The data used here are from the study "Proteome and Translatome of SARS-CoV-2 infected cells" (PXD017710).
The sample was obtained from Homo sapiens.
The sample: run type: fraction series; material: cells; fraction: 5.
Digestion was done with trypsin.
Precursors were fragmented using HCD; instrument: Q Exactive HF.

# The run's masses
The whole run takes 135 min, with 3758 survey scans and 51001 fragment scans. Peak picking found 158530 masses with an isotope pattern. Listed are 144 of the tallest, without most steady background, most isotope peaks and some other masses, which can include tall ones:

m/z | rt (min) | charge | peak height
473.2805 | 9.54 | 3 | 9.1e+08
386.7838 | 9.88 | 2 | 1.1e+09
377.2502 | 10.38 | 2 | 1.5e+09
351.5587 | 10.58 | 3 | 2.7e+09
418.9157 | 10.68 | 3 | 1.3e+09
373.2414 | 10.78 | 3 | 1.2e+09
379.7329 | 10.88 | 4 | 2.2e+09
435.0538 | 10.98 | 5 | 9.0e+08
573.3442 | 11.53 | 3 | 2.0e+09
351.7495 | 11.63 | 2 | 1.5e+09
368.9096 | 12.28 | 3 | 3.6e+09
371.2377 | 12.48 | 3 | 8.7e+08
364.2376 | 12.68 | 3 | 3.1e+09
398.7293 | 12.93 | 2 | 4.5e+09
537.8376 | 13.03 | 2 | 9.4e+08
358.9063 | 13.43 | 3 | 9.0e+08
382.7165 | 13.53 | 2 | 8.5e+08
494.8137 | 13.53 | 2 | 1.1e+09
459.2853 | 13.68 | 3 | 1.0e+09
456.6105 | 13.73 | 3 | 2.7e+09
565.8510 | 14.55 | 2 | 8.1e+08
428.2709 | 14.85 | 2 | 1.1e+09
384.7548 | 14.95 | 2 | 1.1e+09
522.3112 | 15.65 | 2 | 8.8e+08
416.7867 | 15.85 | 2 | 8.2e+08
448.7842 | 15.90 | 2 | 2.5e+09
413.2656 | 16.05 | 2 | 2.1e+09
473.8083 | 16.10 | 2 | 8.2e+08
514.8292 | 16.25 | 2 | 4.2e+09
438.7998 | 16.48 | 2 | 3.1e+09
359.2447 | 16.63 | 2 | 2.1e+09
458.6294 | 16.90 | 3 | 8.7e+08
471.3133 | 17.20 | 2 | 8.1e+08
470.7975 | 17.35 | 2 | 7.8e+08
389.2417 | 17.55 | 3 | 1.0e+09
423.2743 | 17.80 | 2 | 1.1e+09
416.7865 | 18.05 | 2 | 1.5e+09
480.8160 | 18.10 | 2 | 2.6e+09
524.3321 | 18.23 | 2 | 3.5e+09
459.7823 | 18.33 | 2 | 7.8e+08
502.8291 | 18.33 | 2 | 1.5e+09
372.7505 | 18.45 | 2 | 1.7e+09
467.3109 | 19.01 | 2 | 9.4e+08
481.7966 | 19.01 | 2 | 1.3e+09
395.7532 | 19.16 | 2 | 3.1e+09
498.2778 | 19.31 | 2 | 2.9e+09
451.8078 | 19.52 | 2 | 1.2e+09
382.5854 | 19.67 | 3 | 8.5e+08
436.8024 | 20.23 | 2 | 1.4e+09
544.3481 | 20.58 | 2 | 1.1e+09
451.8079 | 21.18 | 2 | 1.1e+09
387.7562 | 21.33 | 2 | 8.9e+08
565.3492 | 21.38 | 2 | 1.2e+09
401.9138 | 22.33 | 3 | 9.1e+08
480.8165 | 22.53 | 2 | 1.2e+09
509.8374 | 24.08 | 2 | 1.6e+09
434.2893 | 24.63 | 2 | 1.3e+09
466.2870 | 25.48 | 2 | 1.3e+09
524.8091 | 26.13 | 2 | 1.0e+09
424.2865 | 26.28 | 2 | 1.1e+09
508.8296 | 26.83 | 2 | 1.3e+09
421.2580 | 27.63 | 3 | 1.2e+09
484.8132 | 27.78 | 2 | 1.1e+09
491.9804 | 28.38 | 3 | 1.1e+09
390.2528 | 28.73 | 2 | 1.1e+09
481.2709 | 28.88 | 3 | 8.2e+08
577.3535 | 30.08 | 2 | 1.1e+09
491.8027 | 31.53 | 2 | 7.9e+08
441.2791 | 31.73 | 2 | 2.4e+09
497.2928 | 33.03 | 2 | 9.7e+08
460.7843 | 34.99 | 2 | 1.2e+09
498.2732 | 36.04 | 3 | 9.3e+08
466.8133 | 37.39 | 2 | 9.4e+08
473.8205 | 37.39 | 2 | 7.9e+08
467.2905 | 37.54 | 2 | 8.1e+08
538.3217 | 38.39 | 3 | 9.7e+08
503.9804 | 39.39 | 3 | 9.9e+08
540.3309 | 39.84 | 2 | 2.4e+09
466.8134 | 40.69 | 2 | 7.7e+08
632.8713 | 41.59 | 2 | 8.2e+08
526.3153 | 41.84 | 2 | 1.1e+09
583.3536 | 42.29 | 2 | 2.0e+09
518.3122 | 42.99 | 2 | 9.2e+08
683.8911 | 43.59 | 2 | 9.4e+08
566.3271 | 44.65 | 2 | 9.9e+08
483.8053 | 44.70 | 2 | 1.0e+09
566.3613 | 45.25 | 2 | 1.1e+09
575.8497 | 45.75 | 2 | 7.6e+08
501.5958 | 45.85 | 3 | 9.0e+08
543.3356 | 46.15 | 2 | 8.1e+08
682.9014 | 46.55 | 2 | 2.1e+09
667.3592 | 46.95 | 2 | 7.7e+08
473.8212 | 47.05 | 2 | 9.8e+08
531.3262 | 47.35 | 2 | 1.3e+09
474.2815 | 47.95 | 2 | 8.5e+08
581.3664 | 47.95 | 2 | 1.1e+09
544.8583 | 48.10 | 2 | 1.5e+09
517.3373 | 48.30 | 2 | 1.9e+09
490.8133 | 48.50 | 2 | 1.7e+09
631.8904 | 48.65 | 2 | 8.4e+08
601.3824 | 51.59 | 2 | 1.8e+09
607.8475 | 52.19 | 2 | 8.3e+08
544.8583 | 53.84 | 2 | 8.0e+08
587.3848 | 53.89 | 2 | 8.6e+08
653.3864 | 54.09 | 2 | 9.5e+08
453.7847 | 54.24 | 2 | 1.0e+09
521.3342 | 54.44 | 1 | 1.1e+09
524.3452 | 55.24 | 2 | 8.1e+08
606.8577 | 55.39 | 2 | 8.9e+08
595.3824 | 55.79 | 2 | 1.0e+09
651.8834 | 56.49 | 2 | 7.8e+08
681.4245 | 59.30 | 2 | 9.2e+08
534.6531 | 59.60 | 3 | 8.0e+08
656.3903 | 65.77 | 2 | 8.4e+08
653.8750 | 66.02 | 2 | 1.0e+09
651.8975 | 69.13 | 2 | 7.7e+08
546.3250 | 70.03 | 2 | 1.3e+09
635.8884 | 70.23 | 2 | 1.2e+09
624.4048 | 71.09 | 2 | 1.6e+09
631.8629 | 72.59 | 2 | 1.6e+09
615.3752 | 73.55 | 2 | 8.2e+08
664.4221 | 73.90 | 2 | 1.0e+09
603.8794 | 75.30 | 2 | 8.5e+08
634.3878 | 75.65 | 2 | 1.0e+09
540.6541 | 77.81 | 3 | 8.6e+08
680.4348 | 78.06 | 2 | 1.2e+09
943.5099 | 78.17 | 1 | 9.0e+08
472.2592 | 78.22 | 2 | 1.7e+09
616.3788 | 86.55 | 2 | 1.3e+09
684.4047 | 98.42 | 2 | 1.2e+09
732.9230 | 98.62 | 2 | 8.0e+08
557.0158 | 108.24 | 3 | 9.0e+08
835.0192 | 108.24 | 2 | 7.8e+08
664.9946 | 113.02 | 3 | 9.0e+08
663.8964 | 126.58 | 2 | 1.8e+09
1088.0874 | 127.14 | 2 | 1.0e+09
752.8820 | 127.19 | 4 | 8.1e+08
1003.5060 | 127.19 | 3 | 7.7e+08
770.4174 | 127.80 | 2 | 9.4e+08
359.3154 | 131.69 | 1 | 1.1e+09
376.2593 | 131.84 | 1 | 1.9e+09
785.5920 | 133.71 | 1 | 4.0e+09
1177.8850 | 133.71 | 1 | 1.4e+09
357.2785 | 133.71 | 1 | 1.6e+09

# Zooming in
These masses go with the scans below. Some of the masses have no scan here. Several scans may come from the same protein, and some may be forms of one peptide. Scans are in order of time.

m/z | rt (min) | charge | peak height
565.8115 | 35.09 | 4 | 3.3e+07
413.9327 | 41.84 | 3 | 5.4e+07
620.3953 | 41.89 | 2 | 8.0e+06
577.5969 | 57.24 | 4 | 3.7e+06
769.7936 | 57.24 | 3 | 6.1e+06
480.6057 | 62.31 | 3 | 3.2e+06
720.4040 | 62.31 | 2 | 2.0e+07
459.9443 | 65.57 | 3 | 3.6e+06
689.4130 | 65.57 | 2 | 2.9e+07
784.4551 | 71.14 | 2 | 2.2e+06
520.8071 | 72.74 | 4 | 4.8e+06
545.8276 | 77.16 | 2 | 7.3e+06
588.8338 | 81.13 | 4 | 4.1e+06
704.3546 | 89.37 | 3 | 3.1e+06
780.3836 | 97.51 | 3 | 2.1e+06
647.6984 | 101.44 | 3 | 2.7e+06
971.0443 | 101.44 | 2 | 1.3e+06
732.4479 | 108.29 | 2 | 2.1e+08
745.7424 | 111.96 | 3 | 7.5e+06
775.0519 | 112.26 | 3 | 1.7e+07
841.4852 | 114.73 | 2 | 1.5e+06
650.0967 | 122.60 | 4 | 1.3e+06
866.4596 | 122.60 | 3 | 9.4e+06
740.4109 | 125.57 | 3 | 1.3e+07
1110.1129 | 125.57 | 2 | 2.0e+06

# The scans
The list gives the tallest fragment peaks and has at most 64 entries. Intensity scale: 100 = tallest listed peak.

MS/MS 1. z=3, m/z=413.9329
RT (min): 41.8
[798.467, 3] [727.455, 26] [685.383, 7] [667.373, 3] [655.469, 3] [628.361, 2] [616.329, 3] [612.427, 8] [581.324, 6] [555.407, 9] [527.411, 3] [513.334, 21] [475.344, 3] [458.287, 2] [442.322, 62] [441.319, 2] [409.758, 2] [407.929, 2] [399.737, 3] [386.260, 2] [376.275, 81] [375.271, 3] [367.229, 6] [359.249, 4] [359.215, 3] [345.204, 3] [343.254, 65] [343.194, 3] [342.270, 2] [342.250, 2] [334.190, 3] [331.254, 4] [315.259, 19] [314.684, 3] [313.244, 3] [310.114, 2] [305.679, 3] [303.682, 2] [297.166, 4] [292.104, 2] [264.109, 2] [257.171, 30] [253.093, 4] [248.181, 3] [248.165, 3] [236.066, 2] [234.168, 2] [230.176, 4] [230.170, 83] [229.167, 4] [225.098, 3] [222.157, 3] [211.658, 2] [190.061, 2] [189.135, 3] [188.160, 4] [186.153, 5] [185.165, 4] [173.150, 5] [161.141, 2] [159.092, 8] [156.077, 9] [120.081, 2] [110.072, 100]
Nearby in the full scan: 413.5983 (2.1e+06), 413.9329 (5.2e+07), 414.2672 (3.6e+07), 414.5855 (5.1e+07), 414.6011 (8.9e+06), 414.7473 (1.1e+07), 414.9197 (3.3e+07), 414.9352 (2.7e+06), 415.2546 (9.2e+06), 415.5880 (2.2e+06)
Peak assignments: 376.275 is y1, 513.334 is y2, 257.171 is y2^2, 628.361 is y3, 314.684 is y3^2, 685.383 is y4, 343.194 is y4^2, 798.467 is y5, 399.737 is y5^2, 343.254 is b1, 442.322 is b2, 555.407 is b3, 612.427 is b4, 727.455 is b5, 359.249 is y1-17, 305.679 is y3-18^2, 667.373 is y4-18, 334.190 is y4-18^2, 315.259 is a1, 527.411 is a3, 407.929 is precursor-18^3, 225.098 is int DH-28, 253.093 is int DH, 310.114 is int GDH, 110.072 is imm(H), 230.170 is tag ion
Interpretation: [TMT6plex]-LVIGDHK[TMT6plex] (0.99)
Source protein: Small acidic protein (SMAP, O00193)

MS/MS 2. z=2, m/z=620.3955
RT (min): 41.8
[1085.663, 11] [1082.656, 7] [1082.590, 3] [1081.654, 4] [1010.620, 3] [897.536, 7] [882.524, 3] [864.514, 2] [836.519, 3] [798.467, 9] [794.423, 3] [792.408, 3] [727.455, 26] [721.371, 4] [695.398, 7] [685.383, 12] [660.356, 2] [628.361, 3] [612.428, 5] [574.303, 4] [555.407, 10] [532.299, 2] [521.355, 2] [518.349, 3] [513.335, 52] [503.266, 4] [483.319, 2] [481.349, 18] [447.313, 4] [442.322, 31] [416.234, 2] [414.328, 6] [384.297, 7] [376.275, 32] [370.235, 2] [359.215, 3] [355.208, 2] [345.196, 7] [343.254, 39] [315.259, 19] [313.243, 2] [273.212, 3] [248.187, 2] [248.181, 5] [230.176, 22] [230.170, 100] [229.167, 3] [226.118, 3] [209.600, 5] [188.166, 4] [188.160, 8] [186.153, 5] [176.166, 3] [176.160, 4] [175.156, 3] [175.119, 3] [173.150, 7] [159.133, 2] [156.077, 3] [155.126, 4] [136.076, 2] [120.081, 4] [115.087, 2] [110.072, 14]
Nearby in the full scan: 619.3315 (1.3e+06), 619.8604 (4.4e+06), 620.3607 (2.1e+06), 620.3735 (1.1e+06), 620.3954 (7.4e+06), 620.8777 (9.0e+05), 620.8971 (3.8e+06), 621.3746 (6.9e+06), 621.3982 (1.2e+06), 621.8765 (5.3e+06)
The same neutral mass as scan 1, in a different charge state and at about the same time. Recurring here: scan 1's b3, b4, b5, y1, y2, y3, y4 and y5.
Peak assignments: 376.275 is y1, 513.335 is y2, 628.361 is y3, 685.383 is y4, 798.467 is y5, 897.536 is y6, 343.254 is b1, 442.322 is b2, 555.407 is b3, 612.428 is b4, 727.455 is b5, 864.514 is b6, 315.259 is a1, 414.328 is a2, 836.519 is a6, 110.072 is imm(H), 230.170 is tag ion
Interpretation: [TMT6plex]-LVIGDHK[TMT6plex] (0.99)
Source protein: Small acidic protein (SMAP, O00193)

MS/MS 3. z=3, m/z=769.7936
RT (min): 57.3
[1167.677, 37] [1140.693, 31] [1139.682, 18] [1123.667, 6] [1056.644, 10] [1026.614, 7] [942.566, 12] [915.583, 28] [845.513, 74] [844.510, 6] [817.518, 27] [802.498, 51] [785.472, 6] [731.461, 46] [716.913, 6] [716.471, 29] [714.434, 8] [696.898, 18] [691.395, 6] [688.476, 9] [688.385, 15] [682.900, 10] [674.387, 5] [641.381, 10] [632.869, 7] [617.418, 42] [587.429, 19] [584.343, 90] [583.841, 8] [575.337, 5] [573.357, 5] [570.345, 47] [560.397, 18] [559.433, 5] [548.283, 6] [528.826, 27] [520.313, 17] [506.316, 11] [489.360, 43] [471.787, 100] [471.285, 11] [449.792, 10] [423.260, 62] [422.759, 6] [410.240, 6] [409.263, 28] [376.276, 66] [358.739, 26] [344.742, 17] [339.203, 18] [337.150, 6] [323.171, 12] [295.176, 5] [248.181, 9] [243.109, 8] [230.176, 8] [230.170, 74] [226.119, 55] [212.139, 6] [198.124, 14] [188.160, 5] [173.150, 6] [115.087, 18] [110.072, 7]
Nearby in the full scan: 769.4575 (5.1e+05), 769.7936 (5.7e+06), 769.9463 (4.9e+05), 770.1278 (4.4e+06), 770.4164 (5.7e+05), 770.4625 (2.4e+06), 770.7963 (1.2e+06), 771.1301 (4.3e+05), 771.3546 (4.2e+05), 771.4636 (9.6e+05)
Peak assignments: 376.276 is y1, 489.360 is y2, 560.397 is y3, 617.418 is y4, 731.461 is y5, 802.498 is y6, 915.583 is y7, 1140.693 is y9, 587.429 is b1, 716.471 is b2, 358.739 is b2^2, 845.513 is b3, 423.260 is b3^2, 942.566 is b4, 471.787 is b4^2, 520.313 is b5^2, 1167.677 is b6, 584.343 is b6^2, 632.869 is b7^2, 696.898 is b8^2, 714.434 is y5-17, 785.472 is y6-17, 1026.614 is y8-17, 1123.667 is y9-17, 575.337 is b6-18^2, 688.385 is b8-17^2, 559.433 is a1, 688.476 is a2, 817.518 is a3, 1139.682 is a6, 198.124 is int PQ-28, 226.119 is int PQ, 243.109 is int ANG, 323.171 is int PPQ, 339.203 is int PQL, 410.240 is int PQLA, 548.283 is int PPQPQ, 230.170 is tag ion
Interpretation: [TMT6plex]-K[TMT6plex]EEPPQPQLANGALK[TMT6plex] (0.99)
Source protein: GEL complex subunit OPTI (RAB5IF, Q9BUV8)

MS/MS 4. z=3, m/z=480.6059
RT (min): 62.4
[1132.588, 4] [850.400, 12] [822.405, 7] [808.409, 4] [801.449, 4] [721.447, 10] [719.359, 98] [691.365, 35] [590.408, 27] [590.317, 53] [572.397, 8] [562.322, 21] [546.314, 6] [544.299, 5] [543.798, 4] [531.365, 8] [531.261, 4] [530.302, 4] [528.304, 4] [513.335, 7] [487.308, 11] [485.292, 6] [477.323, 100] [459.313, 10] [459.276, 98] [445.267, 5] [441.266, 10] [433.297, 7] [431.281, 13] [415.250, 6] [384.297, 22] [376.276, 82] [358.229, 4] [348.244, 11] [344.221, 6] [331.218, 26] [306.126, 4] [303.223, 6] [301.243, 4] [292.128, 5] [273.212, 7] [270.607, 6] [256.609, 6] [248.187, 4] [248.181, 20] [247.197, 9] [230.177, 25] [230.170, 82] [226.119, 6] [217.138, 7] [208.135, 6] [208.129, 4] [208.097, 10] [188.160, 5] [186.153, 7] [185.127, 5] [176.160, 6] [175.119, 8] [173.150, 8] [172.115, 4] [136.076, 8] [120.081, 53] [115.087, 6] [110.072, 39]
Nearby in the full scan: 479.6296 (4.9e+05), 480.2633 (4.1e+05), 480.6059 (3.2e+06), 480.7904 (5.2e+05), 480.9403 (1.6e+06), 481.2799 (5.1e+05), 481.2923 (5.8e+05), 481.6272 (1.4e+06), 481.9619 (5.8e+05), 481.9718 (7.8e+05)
Peak assignments: 376.276 is y1, 477.323 is y2, 590.408 is y3, 721.447 is y4, 331.218 is b1, 459.276 is b2, 590.317 is b3, 719.359 is b4, 850.400 is b5, 459.313 is y2-18, 572.397 is y3-18, 441.266 is b2-18, 303.223 is a1, 431.281 is a2, 562.322 is a3, 691.365 is a4, 822.405 is a5, 230.170 is tag ion
Interpretation: [TMT6plex]-TQMEMLTK[TMT6plex] (0.99)
Source protein: DNA repair protein RAD50 (RAD50, Q92878)

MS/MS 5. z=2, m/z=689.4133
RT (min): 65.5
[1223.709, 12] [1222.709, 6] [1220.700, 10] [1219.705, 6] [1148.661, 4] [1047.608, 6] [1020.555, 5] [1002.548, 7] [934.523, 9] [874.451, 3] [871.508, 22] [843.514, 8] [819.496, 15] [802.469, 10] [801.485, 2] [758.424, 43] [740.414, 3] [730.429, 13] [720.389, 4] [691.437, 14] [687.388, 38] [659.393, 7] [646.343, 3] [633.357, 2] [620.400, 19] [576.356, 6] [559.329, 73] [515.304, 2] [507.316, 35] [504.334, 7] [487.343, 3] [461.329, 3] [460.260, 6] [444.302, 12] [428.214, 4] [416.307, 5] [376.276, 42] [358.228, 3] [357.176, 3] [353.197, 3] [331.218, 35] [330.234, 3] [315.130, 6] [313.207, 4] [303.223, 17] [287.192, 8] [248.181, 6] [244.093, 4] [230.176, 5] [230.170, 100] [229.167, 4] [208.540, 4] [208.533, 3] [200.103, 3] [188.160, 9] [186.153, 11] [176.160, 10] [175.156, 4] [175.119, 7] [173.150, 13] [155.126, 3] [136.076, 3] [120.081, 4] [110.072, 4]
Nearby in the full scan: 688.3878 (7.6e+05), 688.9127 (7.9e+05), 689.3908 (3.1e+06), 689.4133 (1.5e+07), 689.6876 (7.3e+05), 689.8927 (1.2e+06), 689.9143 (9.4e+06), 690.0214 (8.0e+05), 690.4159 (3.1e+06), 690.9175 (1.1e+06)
Peak assignments: 376.276 is y1, 507.316 is y2, 620.400 is y3, 691.437 is y4, 819.496 is y5, 934.523 is y6, 1047.608 is y7, 331.218 is b1, 444.302 is b2, 559.329 is b3, 687.388 is b4, 758.424 is b5, 871.508 is b6, 1002.548 is b7, 802.469 is y5-17, 515.304 is y7-18^2, 740.414 is b5-18, 303.223 is a1, 416.307 is a2, 659.393 is a4, 730.429 is a5, 843.514 is a6, 200.103 is int QA, 244.093 is int DQ, 315.130 is int DQA, 357.176 is int LDQ, 428.214 is int LDQA, 230.170 is tag ion
Interpretation: [TMT6plex]-TLDQAIMK[TMT6plex] (0.99)
Source protein: DNA repair protein RAD50 (RAD50, Q92878)

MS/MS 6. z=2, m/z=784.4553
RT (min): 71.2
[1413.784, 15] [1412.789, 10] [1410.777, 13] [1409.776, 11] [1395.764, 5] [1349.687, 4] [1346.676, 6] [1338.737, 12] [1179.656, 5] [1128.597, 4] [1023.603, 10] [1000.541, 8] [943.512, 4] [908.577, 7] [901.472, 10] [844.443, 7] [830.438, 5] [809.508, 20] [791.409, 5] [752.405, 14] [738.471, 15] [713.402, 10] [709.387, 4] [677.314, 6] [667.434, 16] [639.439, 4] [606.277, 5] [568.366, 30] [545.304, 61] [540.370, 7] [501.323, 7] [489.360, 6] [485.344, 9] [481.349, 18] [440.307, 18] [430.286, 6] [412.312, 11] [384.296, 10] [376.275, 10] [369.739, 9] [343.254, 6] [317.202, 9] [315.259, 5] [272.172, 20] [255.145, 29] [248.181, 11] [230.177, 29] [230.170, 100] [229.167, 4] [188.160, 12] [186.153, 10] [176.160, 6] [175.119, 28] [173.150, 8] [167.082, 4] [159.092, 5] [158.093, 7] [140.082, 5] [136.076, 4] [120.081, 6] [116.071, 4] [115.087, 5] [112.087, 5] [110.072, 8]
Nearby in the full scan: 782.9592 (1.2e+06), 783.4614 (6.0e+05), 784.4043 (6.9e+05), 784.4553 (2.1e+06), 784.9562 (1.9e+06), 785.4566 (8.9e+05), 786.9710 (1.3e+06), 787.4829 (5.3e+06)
Peak assignments: 175.119 is y1, 272.172 is y2, 545.304 is y5, 830.438 is y8, 901.472 is y9, 1000.541 is y10, 1128.597 is y11, 440.307 is b2, 568.366 is b3, 667.434 is b4, 738.471 is b5, 809.508 is b6, 908.577 is b7, 1023.603 is b8, 158.093 is y1-17, 255.145 is y2-17, 1179.656 is b10-18, 412.312 is a2, 540.370 is a3, 639.439 is a4, 112.087 is imm(R-17), 230.170 is tag ion
Interpretation: [TMT6plex]-PLQVAAVDSSVPR (0.99)
Source protein: Myeloid differentiation primary response protein MyD88 (MYD88, Q99836)

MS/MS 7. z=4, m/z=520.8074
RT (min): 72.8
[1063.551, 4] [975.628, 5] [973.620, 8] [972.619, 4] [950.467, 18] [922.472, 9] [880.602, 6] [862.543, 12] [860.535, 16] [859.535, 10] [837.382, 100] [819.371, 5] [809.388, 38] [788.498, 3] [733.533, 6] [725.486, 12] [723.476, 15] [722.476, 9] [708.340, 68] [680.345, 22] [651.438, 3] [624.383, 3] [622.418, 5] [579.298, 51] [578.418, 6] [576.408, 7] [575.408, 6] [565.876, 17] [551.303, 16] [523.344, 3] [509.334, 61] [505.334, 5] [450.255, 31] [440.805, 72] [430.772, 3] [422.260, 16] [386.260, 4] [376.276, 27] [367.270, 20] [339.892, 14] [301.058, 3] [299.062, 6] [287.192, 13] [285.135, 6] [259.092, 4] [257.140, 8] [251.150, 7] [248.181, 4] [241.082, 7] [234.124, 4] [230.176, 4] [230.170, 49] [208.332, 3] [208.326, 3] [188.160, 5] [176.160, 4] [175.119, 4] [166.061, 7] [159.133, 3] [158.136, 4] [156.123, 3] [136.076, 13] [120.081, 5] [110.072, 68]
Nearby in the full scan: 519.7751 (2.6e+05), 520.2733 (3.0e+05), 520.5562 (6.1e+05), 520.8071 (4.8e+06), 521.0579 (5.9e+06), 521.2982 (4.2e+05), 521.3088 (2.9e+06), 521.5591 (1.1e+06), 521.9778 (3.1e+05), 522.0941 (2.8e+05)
Peak assignments: 376.276 is y1, 733.533 is y2, 367.270 is y2^2, 880.602 is y3, 440.805 is y3^2, 509.334 is y4^2, 339.892 is y4^3, 565.876 is y5^2, 622.418 is y6^2, 287.192 is b1, 450.255 is b2, 579.298 is b3, 708.340 is b4, 837.382 is b5, 950.467 is b6, 1063.551 is b7, 819.371 is b5-18, 422.260 is a2, 551.303 is a3, 680.345 is a4, 809.388 is a5, 922.472 is a6, 241.082 is int EE-18, 251.150 is int IH, 257.140 is int HF-28, 259.092 is int EE, 285.135 is int HF, 505.334 is int FK[TMT6plex], 110.072 is imm(H), 120.081 is imm(F), 136.076 is imm(Y), 230.170 is tag ion
Interpretation: [TMT6plex]-GYEEEIIHFK[TMT6plex]K[TMT6plex] (0.99)
Source protein: DNA repair protein RAD50 (RAD50, Q92878)

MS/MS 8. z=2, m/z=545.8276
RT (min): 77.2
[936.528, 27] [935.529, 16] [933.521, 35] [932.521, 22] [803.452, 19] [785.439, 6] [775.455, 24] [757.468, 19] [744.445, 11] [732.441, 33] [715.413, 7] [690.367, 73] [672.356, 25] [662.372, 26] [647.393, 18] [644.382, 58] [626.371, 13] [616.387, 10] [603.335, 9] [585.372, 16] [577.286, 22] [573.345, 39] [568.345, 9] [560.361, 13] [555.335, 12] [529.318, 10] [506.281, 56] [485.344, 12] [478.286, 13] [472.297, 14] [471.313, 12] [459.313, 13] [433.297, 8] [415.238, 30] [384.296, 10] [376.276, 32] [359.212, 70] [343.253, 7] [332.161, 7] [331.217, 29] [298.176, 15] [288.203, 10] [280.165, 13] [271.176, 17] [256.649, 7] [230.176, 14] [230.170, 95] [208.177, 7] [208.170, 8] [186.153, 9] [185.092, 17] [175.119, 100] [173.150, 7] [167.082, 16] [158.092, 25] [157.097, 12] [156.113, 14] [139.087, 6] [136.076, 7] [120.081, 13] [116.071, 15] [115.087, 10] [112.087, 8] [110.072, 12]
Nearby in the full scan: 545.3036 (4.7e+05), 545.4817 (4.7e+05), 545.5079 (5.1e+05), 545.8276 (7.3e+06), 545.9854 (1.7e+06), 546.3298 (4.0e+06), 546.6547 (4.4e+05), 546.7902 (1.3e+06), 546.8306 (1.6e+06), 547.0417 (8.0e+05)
Peak assignments: 175.119 is y1, 288.203 is y2, 585.372 is y5, 732.441 is y6, 359.212 is b1, 506.281 is b2, 603.335 is b3, 690.367 is b4, 803.452 is b5, 158.092 is y1-17, 271.176 is y2-17, 568.345 is y5-17, 715.413 is y6-17, 672.356 is b4-18, 785.439 is b5-18, 331.217 is a1, 478.286 is a2, 662.372 is a4, 775.455 is a5, 280.165 is int PSI-18, 298.176 is int PSI, 332.161 is int FPS, 112.087 is imm(R-17), 120.081 is imm(F), 230.170 is tag ion
Interpretation: [TMT6plex]-EFPSILR (0.99)
Source protein: Myeloid differentiation primary response protein MyD88 (MYD88, Q99836)

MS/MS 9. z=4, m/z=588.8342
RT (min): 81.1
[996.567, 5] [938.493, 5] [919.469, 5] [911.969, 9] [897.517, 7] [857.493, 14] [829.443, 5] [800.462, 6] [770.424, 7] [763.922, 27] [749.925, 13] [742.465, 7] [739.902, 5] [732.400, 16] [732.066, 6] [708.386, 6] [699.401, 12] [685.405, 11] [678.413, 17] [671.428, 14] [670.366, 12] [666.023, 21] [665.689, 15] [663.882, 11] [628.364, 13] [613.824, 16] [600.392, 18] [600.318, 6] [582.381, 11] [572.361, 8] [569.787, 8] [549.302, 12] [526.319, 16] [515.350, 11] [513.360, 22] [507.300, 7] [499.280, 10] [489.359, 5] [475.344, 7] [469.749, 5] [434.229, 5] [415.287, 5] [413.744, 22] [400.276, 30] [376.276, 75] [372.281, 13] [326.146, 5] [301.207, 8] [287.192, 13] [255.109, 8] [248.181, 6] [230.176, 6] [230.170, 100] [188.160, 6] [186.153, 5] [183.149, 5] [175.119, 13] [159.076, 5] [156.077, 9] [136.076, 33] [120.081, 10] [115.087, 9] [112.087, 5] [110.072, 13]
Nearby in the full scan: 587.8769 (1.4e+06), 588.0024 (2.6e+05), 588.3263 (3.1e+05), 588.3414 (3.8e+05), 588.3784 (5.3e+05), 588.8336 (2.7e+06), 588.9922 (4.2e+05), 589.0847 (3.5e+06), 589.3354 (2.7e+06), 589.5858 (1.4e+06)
Peak assignments: 376.276 is y1, 413.744 is y4^2, 549.302 is y7^2, 613.824 is y8^2, 670.366 is y9^2, 499.280 is y10^3, 287.192 is b1, 400.276 is b2, 513.360 is b3, 600.392 is b4, 671.428 is b5, 742.465 is b6, 857.493 is b7, 507.300 is b8^2, 628.364 is b10^2, 663.882 is b11^2, 699.401 is b12^2, 763.922 is b13^2, 829.443 is b14^2, 515.350 is y2-17, 678.413 is y3-17, 938.493 is y5-17, 469.749 is y5-17^2, 739.902 is y10-17^2, 911.969 is y14-17^2, 582.381 is b4-18, 996.567 is b8-17, 372.281 is a2, 159.076 is int SA, 112.087 is imm(R-17), 136.076 is imm(Y), 230.170 is tag ion
Interpretation: [TMT6plex]-GIISAADRLEAAEMYRK[TMT6plex] (0.99)
Source protein: Uridine 5'-monophosphate synthase (UMPS, P11172)

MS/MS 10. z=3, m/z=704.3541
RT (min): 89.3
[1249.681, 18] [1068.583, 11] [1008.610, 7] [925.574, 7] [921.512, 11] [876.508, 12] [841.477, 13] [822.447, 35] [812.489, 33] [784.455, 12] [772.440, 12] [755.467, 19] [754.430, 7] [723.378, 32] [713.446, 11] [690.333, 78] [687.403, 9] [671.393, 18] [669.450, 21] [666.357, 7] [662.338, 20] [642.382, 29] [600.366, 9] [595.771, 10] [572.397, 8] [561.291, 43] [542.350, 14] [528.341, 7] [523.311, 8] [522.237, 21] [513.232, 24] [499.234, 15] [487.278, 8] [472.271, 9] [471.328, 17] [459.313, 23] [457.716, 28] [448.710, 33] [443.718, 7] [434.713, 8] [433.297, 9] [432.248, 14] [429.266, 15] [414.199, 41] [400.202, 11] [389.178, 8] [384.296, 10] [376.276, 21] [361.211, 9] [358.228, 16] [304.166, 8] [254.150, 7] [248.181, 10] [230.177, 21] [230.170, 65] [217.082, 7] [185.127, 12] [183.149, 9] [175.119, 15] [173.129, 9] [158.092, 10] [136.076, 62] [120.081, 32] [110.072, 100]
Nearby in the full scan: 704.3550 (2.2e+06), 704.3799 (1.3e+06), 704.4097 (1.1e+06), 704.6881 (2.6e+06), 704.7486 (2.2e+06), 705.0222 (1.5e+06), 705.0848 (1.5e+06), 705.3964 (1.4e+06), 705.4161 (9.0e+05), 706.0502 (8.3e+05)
Peak assignments: 175.119 is y1, 666.357 is y6, 723.378 is y7, 822.447 is y8, 921.512 is y9, 1068.583 is y10, 361.211 is b1, 432.248 is b2, 561.291 is b3, 690.333 is b4, 414.199 is b5^2, 457.716 is b6^2, 522.237 is b7^2, 595.771 is b8^2, 158.092 is y1-17, 389.178 is y4-17, 448.710 is b6-18^2, 513.232 is b7-18^2, 662.338 is a4, 217.082 is int SE, 304.166 is int VGF, 110.072 is imm(H), 120.081 is imm(F), 230.170 is tag ion
Interpretation: [TMT6plex]-MAEEHSEFVVGFISGSR (0.99)
Source protein: Uridine 5'-monophosphate synthase (UMPS, P11172)

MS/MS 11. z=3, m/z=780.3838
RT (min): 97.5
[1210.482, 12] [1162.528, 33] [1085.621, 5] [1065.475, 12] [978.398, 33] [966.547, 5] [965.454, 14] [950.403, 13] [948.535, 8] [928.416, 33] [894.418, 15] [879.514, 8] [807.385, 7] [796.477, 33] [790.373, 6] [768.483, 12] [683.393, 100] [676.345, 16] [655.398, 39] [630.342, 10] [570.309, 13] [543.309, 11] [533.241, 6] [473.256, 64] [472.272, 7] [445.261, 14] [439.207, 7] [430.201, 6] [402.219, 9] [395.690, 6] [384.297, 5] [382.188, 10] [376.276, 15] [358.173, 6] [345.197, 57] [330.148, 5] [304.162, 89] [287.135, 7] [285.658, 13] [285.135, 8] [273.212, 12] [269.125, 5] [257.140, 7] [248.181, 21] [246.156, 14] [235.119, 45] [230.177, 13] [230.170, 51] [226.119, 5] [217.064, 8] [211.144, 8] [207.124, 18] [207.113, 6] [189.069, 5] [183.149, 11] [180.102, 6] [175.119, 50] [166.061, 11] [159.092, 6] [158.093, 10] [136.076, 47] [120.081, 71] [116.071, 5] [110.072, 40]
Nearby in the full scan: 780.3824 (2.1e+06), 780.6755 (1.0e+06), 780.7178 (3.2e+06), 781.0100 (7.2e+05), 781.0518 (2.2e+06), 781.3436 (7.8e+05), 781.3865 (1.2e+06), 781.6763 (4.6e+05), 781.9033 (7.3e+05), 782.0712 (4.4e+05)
Peak assignments: 175.119 is y1, 304.162 is y2, 928.416 is y7, 1065.475 is y8, 533.241 is y8^2, 1162.528 is y9, 345.197 is b1, 402.219 is b2, 473.256 is b3, 570.309 is b4, 683.393 is b5, 796.477 is b6, 158.093 is y1-17, 287.135 is y2-17, 879.514 is b7-64, 966.547 is b8-64, 445.261 is a3, 655.398 is a5, 768.483 is a6, 183.149 is int PI-28, 207.124 is int PH-28, 211.144 is int PI, 226.119 is int GAP, 235.119 is int PH, 257.140 is int HF-28, 285.135 is int HF, 382.188 is int FPH, 110.072 is imm(H), 120.081 is imm(F), 136.076 is imm(Y), 230.170 is tag ion
Interpretation: [TMT6plex]-N[Deamidated]GAPIIM[Oxidation]SFPHFYQADER (0.99)
Source protein: Lysosome membrane protein 2 (SCARB2, Q14108)

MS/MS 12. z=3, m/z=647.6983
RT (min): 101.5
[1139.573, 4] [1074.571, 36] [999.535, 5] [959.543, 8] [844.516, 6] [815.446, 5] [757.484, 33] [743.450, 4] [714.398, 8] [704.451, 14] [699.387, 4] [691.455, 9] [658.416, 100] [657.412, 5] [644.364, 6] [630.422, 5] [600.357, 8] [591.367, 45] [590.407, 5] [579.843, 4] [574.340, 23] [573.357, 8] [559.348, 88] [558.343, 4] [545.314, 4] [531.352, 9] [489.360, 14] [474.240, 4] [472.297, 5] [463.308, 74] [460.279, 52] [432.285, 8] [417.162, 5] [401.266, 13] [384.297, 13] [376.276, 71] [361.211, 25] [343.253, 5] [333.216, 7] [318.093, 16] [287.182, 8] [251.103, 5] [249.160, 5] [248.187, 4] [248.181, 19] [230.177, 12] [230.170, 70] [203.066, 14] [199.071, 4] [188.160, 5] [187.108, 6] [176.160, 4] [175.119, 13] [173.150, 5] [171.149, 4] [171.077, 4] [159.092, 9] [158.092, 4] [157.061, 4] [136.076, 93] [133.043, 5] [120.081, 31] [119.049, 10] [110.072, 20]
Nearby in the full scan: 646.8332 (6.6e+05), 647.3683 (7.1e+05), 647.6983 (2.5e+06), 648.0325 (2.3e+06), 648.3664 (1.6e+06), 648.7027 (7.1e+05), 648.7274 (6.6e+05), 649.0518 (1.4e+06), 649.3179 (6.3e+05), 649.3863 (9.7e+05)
Peak assignments: 376.276 is y1, 463.308 is y2, 591.367 is y3, 704.451 is y4, 361.211 is b1, 460.279 is b2, 559.348 is b3, 658.416 is b4, 757.484 is b5, 844.516 is b6, 959.543 is b7, 1074.571 is b8, 573.357 is y3-18, 574.340 is y3-17, 287.182 is y3-18^2, 333.216 is a1, 432.285 is a2, 531.352 is a3, 630.422 is a4, 187.108 is int VS, 203.066 is int SD, 318.093 is int SDD, 417.162 is int VSDD, 136.076 is imm(Y), 230.170 is tag ion
Interpretation: [TMT6plex]-MVVVVSDDYLQSK[TMT6plex] (0.99)
Source protein: Myeloid differentiation primary response protein MyD88 (MYD88, Q99836)

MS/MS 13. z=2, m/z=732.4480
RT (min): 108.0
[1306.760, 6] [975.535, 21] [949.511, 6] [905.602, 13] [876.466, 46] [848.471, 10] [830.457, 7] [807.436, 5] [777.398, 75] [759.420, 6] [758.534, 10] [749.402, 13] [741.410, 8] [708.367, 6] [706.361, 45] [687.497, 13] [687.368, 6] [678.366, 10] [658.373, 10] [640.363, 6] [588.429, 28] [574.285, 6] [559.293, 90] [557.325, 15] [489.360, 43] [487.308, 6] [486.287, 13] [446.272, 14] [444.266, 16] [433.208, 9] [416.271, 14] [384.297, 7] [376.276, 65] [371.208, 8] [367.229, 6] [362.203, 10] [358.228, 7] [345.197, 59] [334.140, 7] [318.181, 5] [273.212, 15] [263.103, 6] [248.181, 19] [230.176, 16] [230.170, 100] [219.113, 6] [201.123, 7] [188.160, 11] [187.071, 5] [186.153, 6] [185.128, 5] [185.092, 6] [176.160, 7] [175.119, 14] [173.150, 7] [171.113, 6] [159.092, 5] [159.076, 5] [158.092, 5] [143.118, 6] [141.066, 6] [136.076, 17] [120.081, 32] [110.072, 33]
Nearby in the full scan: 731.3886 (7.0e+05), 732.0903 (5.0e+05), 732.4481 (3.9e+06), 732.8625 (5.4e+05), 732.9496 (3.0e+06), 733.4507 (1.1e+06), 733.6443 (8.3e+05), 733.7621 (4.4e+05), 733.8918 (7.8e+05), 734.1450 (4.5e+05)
Peak assignments: 376.276 is y1, 489.360 is y2, 588.429 is y3, 687.497 is y4, 758.534 is y5, 905.602 is y6, 345.197 is b1, 444.266 is b2, 559.293 is b3, 706.361 is b4, 777.398 is b5, 876.466 is b6, 975.535 is b7, 416.271 is a2, 678.366 is a4, 749.402 is a5, 848.471 is a6, 143.118 is int AV-28, 171.113 is int AV, 219.113 is int FA, 263.103 is int DF, 318.181 is int FAV, 334.140 is int DFA, 433.208 is int VDFA, 120.081 is imm(F), 230.170 is tag ion
Interpretation: [TMT6plex]-DVDFAVVLK[TMT6plex] (0.99)
Source protein: Rhophilin-2 (RHPN2, Q8IUC4)

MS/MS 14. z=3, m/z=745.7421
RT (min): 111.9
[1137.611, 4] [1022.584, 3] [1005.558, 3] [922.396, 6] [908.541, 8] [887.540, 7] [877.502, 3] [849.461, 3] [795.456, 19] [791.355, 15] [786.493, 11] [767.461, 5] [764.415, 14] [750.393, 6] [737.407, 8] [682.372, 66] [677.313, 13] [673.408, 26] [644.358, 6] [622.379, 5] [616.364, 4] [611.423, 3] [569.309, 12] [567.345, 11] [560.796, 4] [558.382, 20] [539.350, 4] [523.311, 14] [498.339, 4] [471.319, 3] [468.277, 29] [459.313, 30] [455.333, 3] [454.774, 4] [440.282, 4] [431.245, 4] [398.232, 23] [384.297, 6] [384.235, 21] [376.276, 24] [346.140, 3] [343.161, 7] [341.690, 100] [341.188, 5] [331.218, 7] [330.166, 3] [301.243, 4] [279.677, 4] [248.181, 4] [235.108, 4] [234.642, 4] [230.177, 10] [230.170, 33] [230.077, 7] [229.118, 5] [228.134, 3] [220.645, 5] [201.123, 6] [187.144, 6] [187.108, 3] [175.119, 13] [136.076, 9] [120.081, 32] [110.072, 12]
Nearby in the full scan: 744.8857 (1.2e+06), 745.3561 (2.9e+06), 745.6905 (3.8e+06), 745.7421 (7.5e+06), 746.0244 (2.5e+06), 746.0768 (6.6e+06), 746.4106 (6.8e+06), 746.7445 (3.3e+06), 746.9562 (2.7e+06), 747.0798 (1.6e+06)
Peak assignments: 376.276 is y1, 523.311 is y2, 622.379 is y3, 737.407 is y4, 331.218 is b1, 468.277 is b2, 234.642 is b2^2, 567.345 is b3, 682.372 is b4, 341.690 is b4^2, 795.456 is b5, 398.232 is b5^2, 908.541 is b6, 454.774 is b6^2, 1022.584 is b7, 1137.611 is b8, 569.309 is b8^2, 459.313 is y2-64, 558.382 is y3-64, 673.408 is y4-64, 786.493 is y5-64, 887.540 is y6-64, 1005.558 is b7-17, 560.796 is b8-17^2, 440.282 is a2, 539.350 is a3, 767.461 is a5, 201.123 is int DI-28, 228.134 is int LN, 229.118 is int DI, 230.077 is int ND, 330.166 is int TLD, 343.161 is int LND, 110.072 is imm(H), 120.081 is imm(F), 230.170 is tag ion
Interpretation: [TMT6plex]-THVDILNDFTLDVM[Oxidation]K[TMT6plex] (0.99)
Source protein: Uridine 5'-monophosphate synthase (UMPS, P11172)

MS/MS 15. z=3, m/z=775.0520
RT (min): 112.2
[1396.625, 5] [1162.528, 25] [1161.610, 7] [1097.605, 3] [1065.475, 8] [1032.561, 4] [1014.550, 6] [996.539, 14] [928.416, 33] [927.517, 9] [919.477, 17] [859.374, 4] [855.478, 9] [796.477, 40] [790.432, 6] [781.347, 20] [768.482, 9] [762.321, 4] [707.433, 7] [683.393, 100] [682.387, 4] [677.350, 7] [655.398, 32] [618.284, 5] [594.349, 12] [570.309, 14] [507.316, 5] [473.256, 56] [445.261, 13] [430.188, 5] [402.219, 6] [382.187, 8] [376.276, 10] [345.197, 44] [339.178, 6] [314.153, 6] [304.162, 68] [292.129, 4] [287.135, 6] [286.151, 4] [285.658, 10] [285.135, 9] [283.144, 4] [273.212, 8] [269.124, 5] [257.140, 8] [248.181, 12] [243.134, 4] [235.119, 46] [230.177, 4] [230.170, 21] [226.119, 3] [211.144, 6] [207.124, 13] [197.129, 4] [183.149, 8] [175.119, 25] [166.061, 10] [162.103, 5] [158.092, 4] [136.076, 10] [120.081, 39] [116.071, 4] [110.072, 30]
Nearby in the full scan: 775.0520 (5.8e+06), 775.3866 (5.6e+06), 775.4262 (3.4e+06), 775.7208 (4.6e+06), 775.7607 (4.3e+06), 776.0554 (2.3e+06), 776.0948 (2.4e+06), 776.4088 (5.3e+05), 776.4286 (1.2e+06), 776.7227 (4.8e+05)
Against scan 11, this peptide measures about 16.00 Da lighter. The peaks in common include scan 11's b4, b5, b6, y1, y2, y7, y8 and y9.
Peak assignments: 175.119 is y1, 304.162 is y2, 618.284 is y5, 781.347 is y6, 928.416 is y7, 1065.475 is y8, 1162.528 is y9, 1396.625 is y11, 345.197 is b1, 402.219 is b2, 473.256 is b3, 570.309 is b4, 683.393 is b5, 796.477 is b6, 927.517 is b7, 1014.550 is b8, 1161.610 is b9, 158.092 is y1-17, 286.151 is y2-18, 287.135 is y2-17, 996.539 is b8-18, 445.261 is a3, 655.398 is a5, 768.482 is a6, 183.149 is int PI-28, 207.124 is int PH-28, 211.144 is int PI, 226.119 is int GAP, 235.119 is int PH, 257.140 is int HF-28, 285.135 is int HF, 292.129 is int YQ, 382.187 is int FPH, 110.072 is imm(H), 120.081 is imm(F), 136.076 is imm(Y), 230.170 is tag ion
Interpretation: [TMT6plex]-N[Deamidated]GAPIIMSFPHFYQADER (0.99)
Source protein: Lysosome membrane protein 2 (SCARB2, Q14108)

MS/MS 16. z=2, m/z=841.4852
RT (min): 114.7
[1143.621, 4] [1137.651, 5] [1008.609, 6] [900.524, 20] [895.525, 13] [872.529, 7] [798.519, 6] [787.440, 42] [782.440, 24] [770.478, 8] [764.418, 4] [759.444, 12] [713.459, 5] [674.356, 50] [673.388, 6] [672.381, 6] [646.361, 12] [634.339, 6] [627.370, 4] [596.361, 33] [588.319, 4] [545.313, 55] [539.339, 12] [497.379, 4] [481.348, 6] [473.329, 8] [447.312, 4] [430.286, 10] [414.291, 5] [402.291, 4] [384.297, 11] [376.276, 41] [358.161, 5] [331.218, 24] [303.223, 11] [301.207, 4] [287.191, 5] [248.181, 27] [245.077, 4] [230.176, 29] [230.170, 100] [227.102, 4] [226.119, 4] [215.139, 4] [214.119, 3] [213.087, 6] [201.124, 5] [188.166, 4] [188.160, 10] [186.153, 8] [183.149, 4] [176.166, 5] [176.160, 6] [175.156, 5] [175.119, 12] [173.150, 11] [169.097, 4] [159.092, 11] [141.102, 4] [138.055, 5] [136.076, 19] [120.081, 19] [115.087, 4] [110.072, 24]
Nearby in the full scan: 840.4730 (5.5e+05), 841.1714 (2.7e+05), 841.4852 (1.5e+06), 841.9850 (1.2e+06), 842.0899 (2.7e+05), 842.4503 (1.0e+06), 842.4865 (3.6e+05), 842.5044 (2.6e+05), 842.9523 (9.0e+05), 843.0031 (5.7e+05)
Peak assignments: 376.276 is y1, 539.339 is y2, 596.361 is y3, 782.440 is y4, 895.525 is y5, 1008.609 is y6, 1137.651 is y7, 331.218 is b1, 430.286 is b2, 545.313 is b3, 674.356 is b4, 787.440 is b5, 900.524 is b6, 1143.621 is b8, 303.223 is a1, 402.291 is a2, 646.361 is a4, 759.444 is a5, 872.529 is a6, 245.077 is int DE, 358.161 is int DEL, 136.076 is imm(Y), 159.092 is imm(W), 230.170 is tag ion
Interpretation: [TMT6plex]-TVDELLWGYK[TMT6plex] (0.99)
Source protein: Lysosome membrane protein 2 (SCARB2, Q14108)

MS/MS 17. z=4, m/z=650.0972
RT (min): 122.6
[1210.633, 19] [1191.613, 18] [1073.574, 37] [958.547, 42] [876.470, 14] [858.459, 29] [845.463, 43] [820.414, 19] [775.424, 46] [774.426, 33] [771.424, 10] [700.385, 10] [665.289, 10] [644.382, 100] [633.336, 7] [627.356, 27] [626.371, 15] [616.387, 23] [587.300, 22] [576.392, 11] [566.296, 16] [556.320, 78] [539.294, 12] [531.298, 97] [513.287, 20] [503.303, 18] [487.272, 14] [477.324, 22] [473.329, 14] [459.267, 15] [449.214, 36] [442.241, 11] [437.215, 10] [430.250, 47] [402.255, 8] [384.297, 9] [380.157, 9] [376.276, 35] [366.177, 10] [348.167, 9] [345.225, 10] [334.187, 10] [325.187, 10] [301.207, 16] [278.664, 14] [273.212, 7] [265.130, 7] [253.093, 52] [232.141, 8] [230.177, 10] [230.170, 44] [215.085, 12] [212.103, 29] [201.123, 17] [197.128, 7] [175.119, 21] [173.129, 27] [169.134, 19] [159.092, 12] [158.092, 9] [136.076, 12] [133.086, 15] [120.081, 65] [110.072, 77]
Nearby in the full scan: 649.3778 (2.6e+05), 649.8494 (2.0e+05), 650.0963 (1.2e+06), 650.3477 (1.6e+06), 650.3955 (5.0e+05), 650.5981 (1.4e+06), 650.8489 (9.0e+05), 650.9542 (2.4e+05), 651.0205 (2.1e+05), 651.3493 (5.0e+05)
Peak assignments: 175.119 is y1, 232.141 is y2, 345.225 is y3, 459.267 is y4, 556.320 is y5, 278.664 is y5^2, 627.356 is y6, 774.426 is y7, 845.463 is y8, 958.547 is y9, 1073.574 is y10, 1210.633 is y11, 301.207 is b1, 430.250 is b2, 531.298 is b3, 644.382 is b4, 775.424 is b5, 876.470 is b6, 1191.613 is b9, 820.414 is b13^2, 158.092 is y1-17, 442.241 is y4-17, 539.294 is y5-17, 513.287 is b3-18, 626.371 is b4-18, 858.459 is b6-18, 273.212 is a1, 402.255 is a2, 503.303 is a3, 616.387 is a4, 169.134 is int PV-28, 173.129 is int TV-28, 197.128 is int PV, 201.123 is int TV, 212.103 is int PN, 253.093 is int HD, 325.187 is int PNL, 334.187 is int PVH, 366.177 is int HDI, 437.215 is int HDIA, 449.214 is int DPVH, 633.336 is int PVHDIA, 110.072 is imm(H), 120.081 is imm(F), 230.170 is tag ion
Interpretation: [TMT6plex]-AETLMTVTDPVHDIAFAPNLGR (0.99)
Source protein: Nucleoporin SEH1 (SEH1L, Q96EE3)

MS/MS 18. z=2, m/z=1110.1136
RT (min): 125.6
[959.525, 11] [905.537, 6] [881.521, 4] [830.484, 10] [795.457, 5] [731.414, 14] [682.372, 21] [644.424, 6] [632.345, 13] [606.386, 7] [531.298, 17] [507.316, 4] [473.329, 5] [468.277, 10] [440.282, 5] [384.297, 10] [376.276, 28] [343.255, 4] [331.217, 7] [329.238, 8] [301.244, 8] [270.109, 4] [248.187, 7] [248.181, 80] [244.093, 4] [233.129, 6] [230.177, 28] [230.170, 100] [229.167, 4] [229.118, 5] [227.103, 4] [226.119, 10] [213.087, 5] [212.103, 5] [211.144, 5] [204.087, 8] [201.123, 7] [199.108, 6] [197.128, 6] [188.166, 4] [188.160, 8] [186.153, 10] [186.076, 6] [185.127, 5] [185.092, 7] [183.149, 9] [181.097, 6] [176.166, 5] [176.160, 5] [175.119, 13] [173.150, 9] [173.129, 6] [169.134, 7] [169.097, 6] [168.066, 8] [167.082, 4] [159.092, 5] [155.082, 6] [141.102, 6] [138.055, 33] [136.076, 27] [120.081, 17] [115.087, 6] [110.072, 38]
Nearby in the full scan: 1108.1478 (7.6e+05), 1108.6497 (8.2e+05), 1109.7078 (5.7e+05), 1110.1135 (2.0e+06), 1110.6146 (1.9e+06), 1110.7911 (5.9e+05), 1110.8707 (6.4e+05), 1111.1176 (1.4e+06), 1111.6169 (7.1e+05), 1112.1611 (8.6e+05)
Relative to scan 14, this peptide measures about 15.99 Da lighter. The peaks in common include that scan's b1, b2, b4, b5 and y1. Shifted by that mass: scan 14's y2 to 507.316, y3 to 606.386.
Peak assignments: 376.276 is y1, 507.316 is y2, 606.386 is y3, 331.217 is b1, 468.277 is b2, 682.372 is b4, 795.457 is b5, 440.282 is a2, 110.072 is imm(H), 120.081 is imm(F), 230.170 is tag ion
Interpretation: [TMT6plex]-THVDILNDFTLDVMK[TMT6plex] (0.99)
Source protein: Uridine 5'-monophosphate synthase (UMPS, P11172)

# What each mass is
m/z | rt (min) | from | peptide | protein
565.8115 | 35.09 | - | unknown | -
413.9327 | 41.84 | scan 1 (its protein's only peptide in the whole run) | [TMT6plex]-LVIGDHK[TMT6plex] | SMAP (rests on one peptide)
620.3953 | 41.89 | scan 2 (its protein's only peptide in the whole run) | [TMT6plex]-LVIGDHK[TMT6plex] | SMAP (rests on one peptide)
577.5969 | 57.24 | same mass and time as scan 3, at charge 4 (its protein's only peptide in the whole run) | [TMT6plex]-K[TMT6plex]EEPPQPQLANGALK[TMT6plex] | RAB5IF (rests on one peptide)
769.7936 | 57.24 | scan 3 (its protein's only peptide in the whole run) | [TMT6plex]-K[TMT6plex]EEPPQPQLANGALK[TMT6plex] | RAB5IF (rests on one peptide)
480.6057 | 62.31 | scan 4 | [TMT6plex]-TQMEMLTK[TMT6plex] | RAD50
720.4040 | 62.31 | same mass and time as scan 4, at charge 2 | [TMT6plex]-TQMEMLTK[TMT6plex] | RAD50
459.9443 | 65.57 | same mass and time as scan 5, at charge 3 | [TMT6plex]-TLDQAIMK[TMT6plex] | RAD50
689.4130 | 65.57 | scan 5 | [TMT6plex]-TLDQAIMK[TMT6plex] | RAD50
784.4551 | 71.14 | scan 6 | [TMT6plex]-PLQVAAVDSSVPR | MYD88
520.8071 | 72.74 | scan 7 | [TMT6plex]-GYEEEIIHFK[TMT6plex]K[TMT6plex] | RAD50
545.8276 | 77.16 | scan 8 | [TMT6plex]-EFPSILR | MYD88
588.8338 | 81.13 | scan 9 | [TMT6plex]-GIISAADRLEAAEMYRK[TMT6plex] | UMPS
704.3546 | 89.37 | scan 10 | [TMT6plex]-MAEEHSEFVVGFISGSR | UMPS
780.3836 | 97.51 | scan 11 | [TMT6plex]-N[Deamidated]GAPIIM[Oxidation]SFPHFYQADER | SCARB2
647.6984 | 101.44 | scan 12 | [TMT6plex]-MVVVVSDDYLQSK[TMT6plex] | MYD88
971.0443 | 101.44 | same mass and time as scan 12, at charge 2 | [TMT6plex]-MVVVVSDDYLQSK[TMT6plex] | MYD88
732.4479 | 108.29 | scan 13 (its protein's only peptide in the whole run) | [TMT6plex]-DVDFAVVLK[TMT6plex] | RHPN2 (rests on one peptide)
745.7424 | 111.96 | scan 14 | [TMT6plex]-THVDILNDFTLDVM[Oxidation]K[TMT6plex] | UMPS
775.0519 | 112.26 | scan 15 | [TMT6plex]-N[Deamidated]GAPIIMSFPHFYQADER | SCARB2
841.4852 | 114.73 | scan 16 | [TMT6plex]-TVDELLWGYK[TMT6plex] | SCARB2
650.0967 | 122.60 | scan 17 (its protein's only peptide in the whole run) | [TMT6plex]-AETLMTVTDPVHDIAFAPNLGR | SEH1L (rests on one peptide)
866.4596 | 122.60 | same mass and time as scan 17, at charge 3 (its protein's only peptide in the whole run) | [TMT6plex]-AETLMTVTDPVHDIAFAPNLGR | SEH1L (rests on one peptide)
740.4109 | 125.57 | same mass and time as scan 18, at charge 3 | [TMT6plex]-THVDILNDFTLDVMK[TMT6plex] | UMPS
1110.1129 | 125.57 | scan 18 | [TMT6plex]-THVDILNDFTLDVMK[TMT6plex] | UMPS

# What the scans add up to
- Scans 4, 5 and 7: 3 peptides of DNA repair protein RAD50 (RAD50, Q92878). These scans cover residues 536-543, 1080-1090 and 1127-1134 of its 1312 residues.
- Scans 6, 8 and 12: 3 peptides of Myeloid differentiation primary response protein MyD88 (MYD88, Q99836). These scans cover residues 128-140, 219-231 and 263-269 of its 296 residues.
- Scans 9, 10, 14 and 18: 3 peptides of Uridine 5'-monophosphate synthase (UMPS, P11172). These scans cover residues 282-296, 389-405 and 452-468 of its 480 residues.
- Scans 11, 15 and 16: 2 peptides of Lysosome membrane protein 2 (SCARB2, Q14108). These scans cover residues 172-181 and 331-348 of its 478 residues.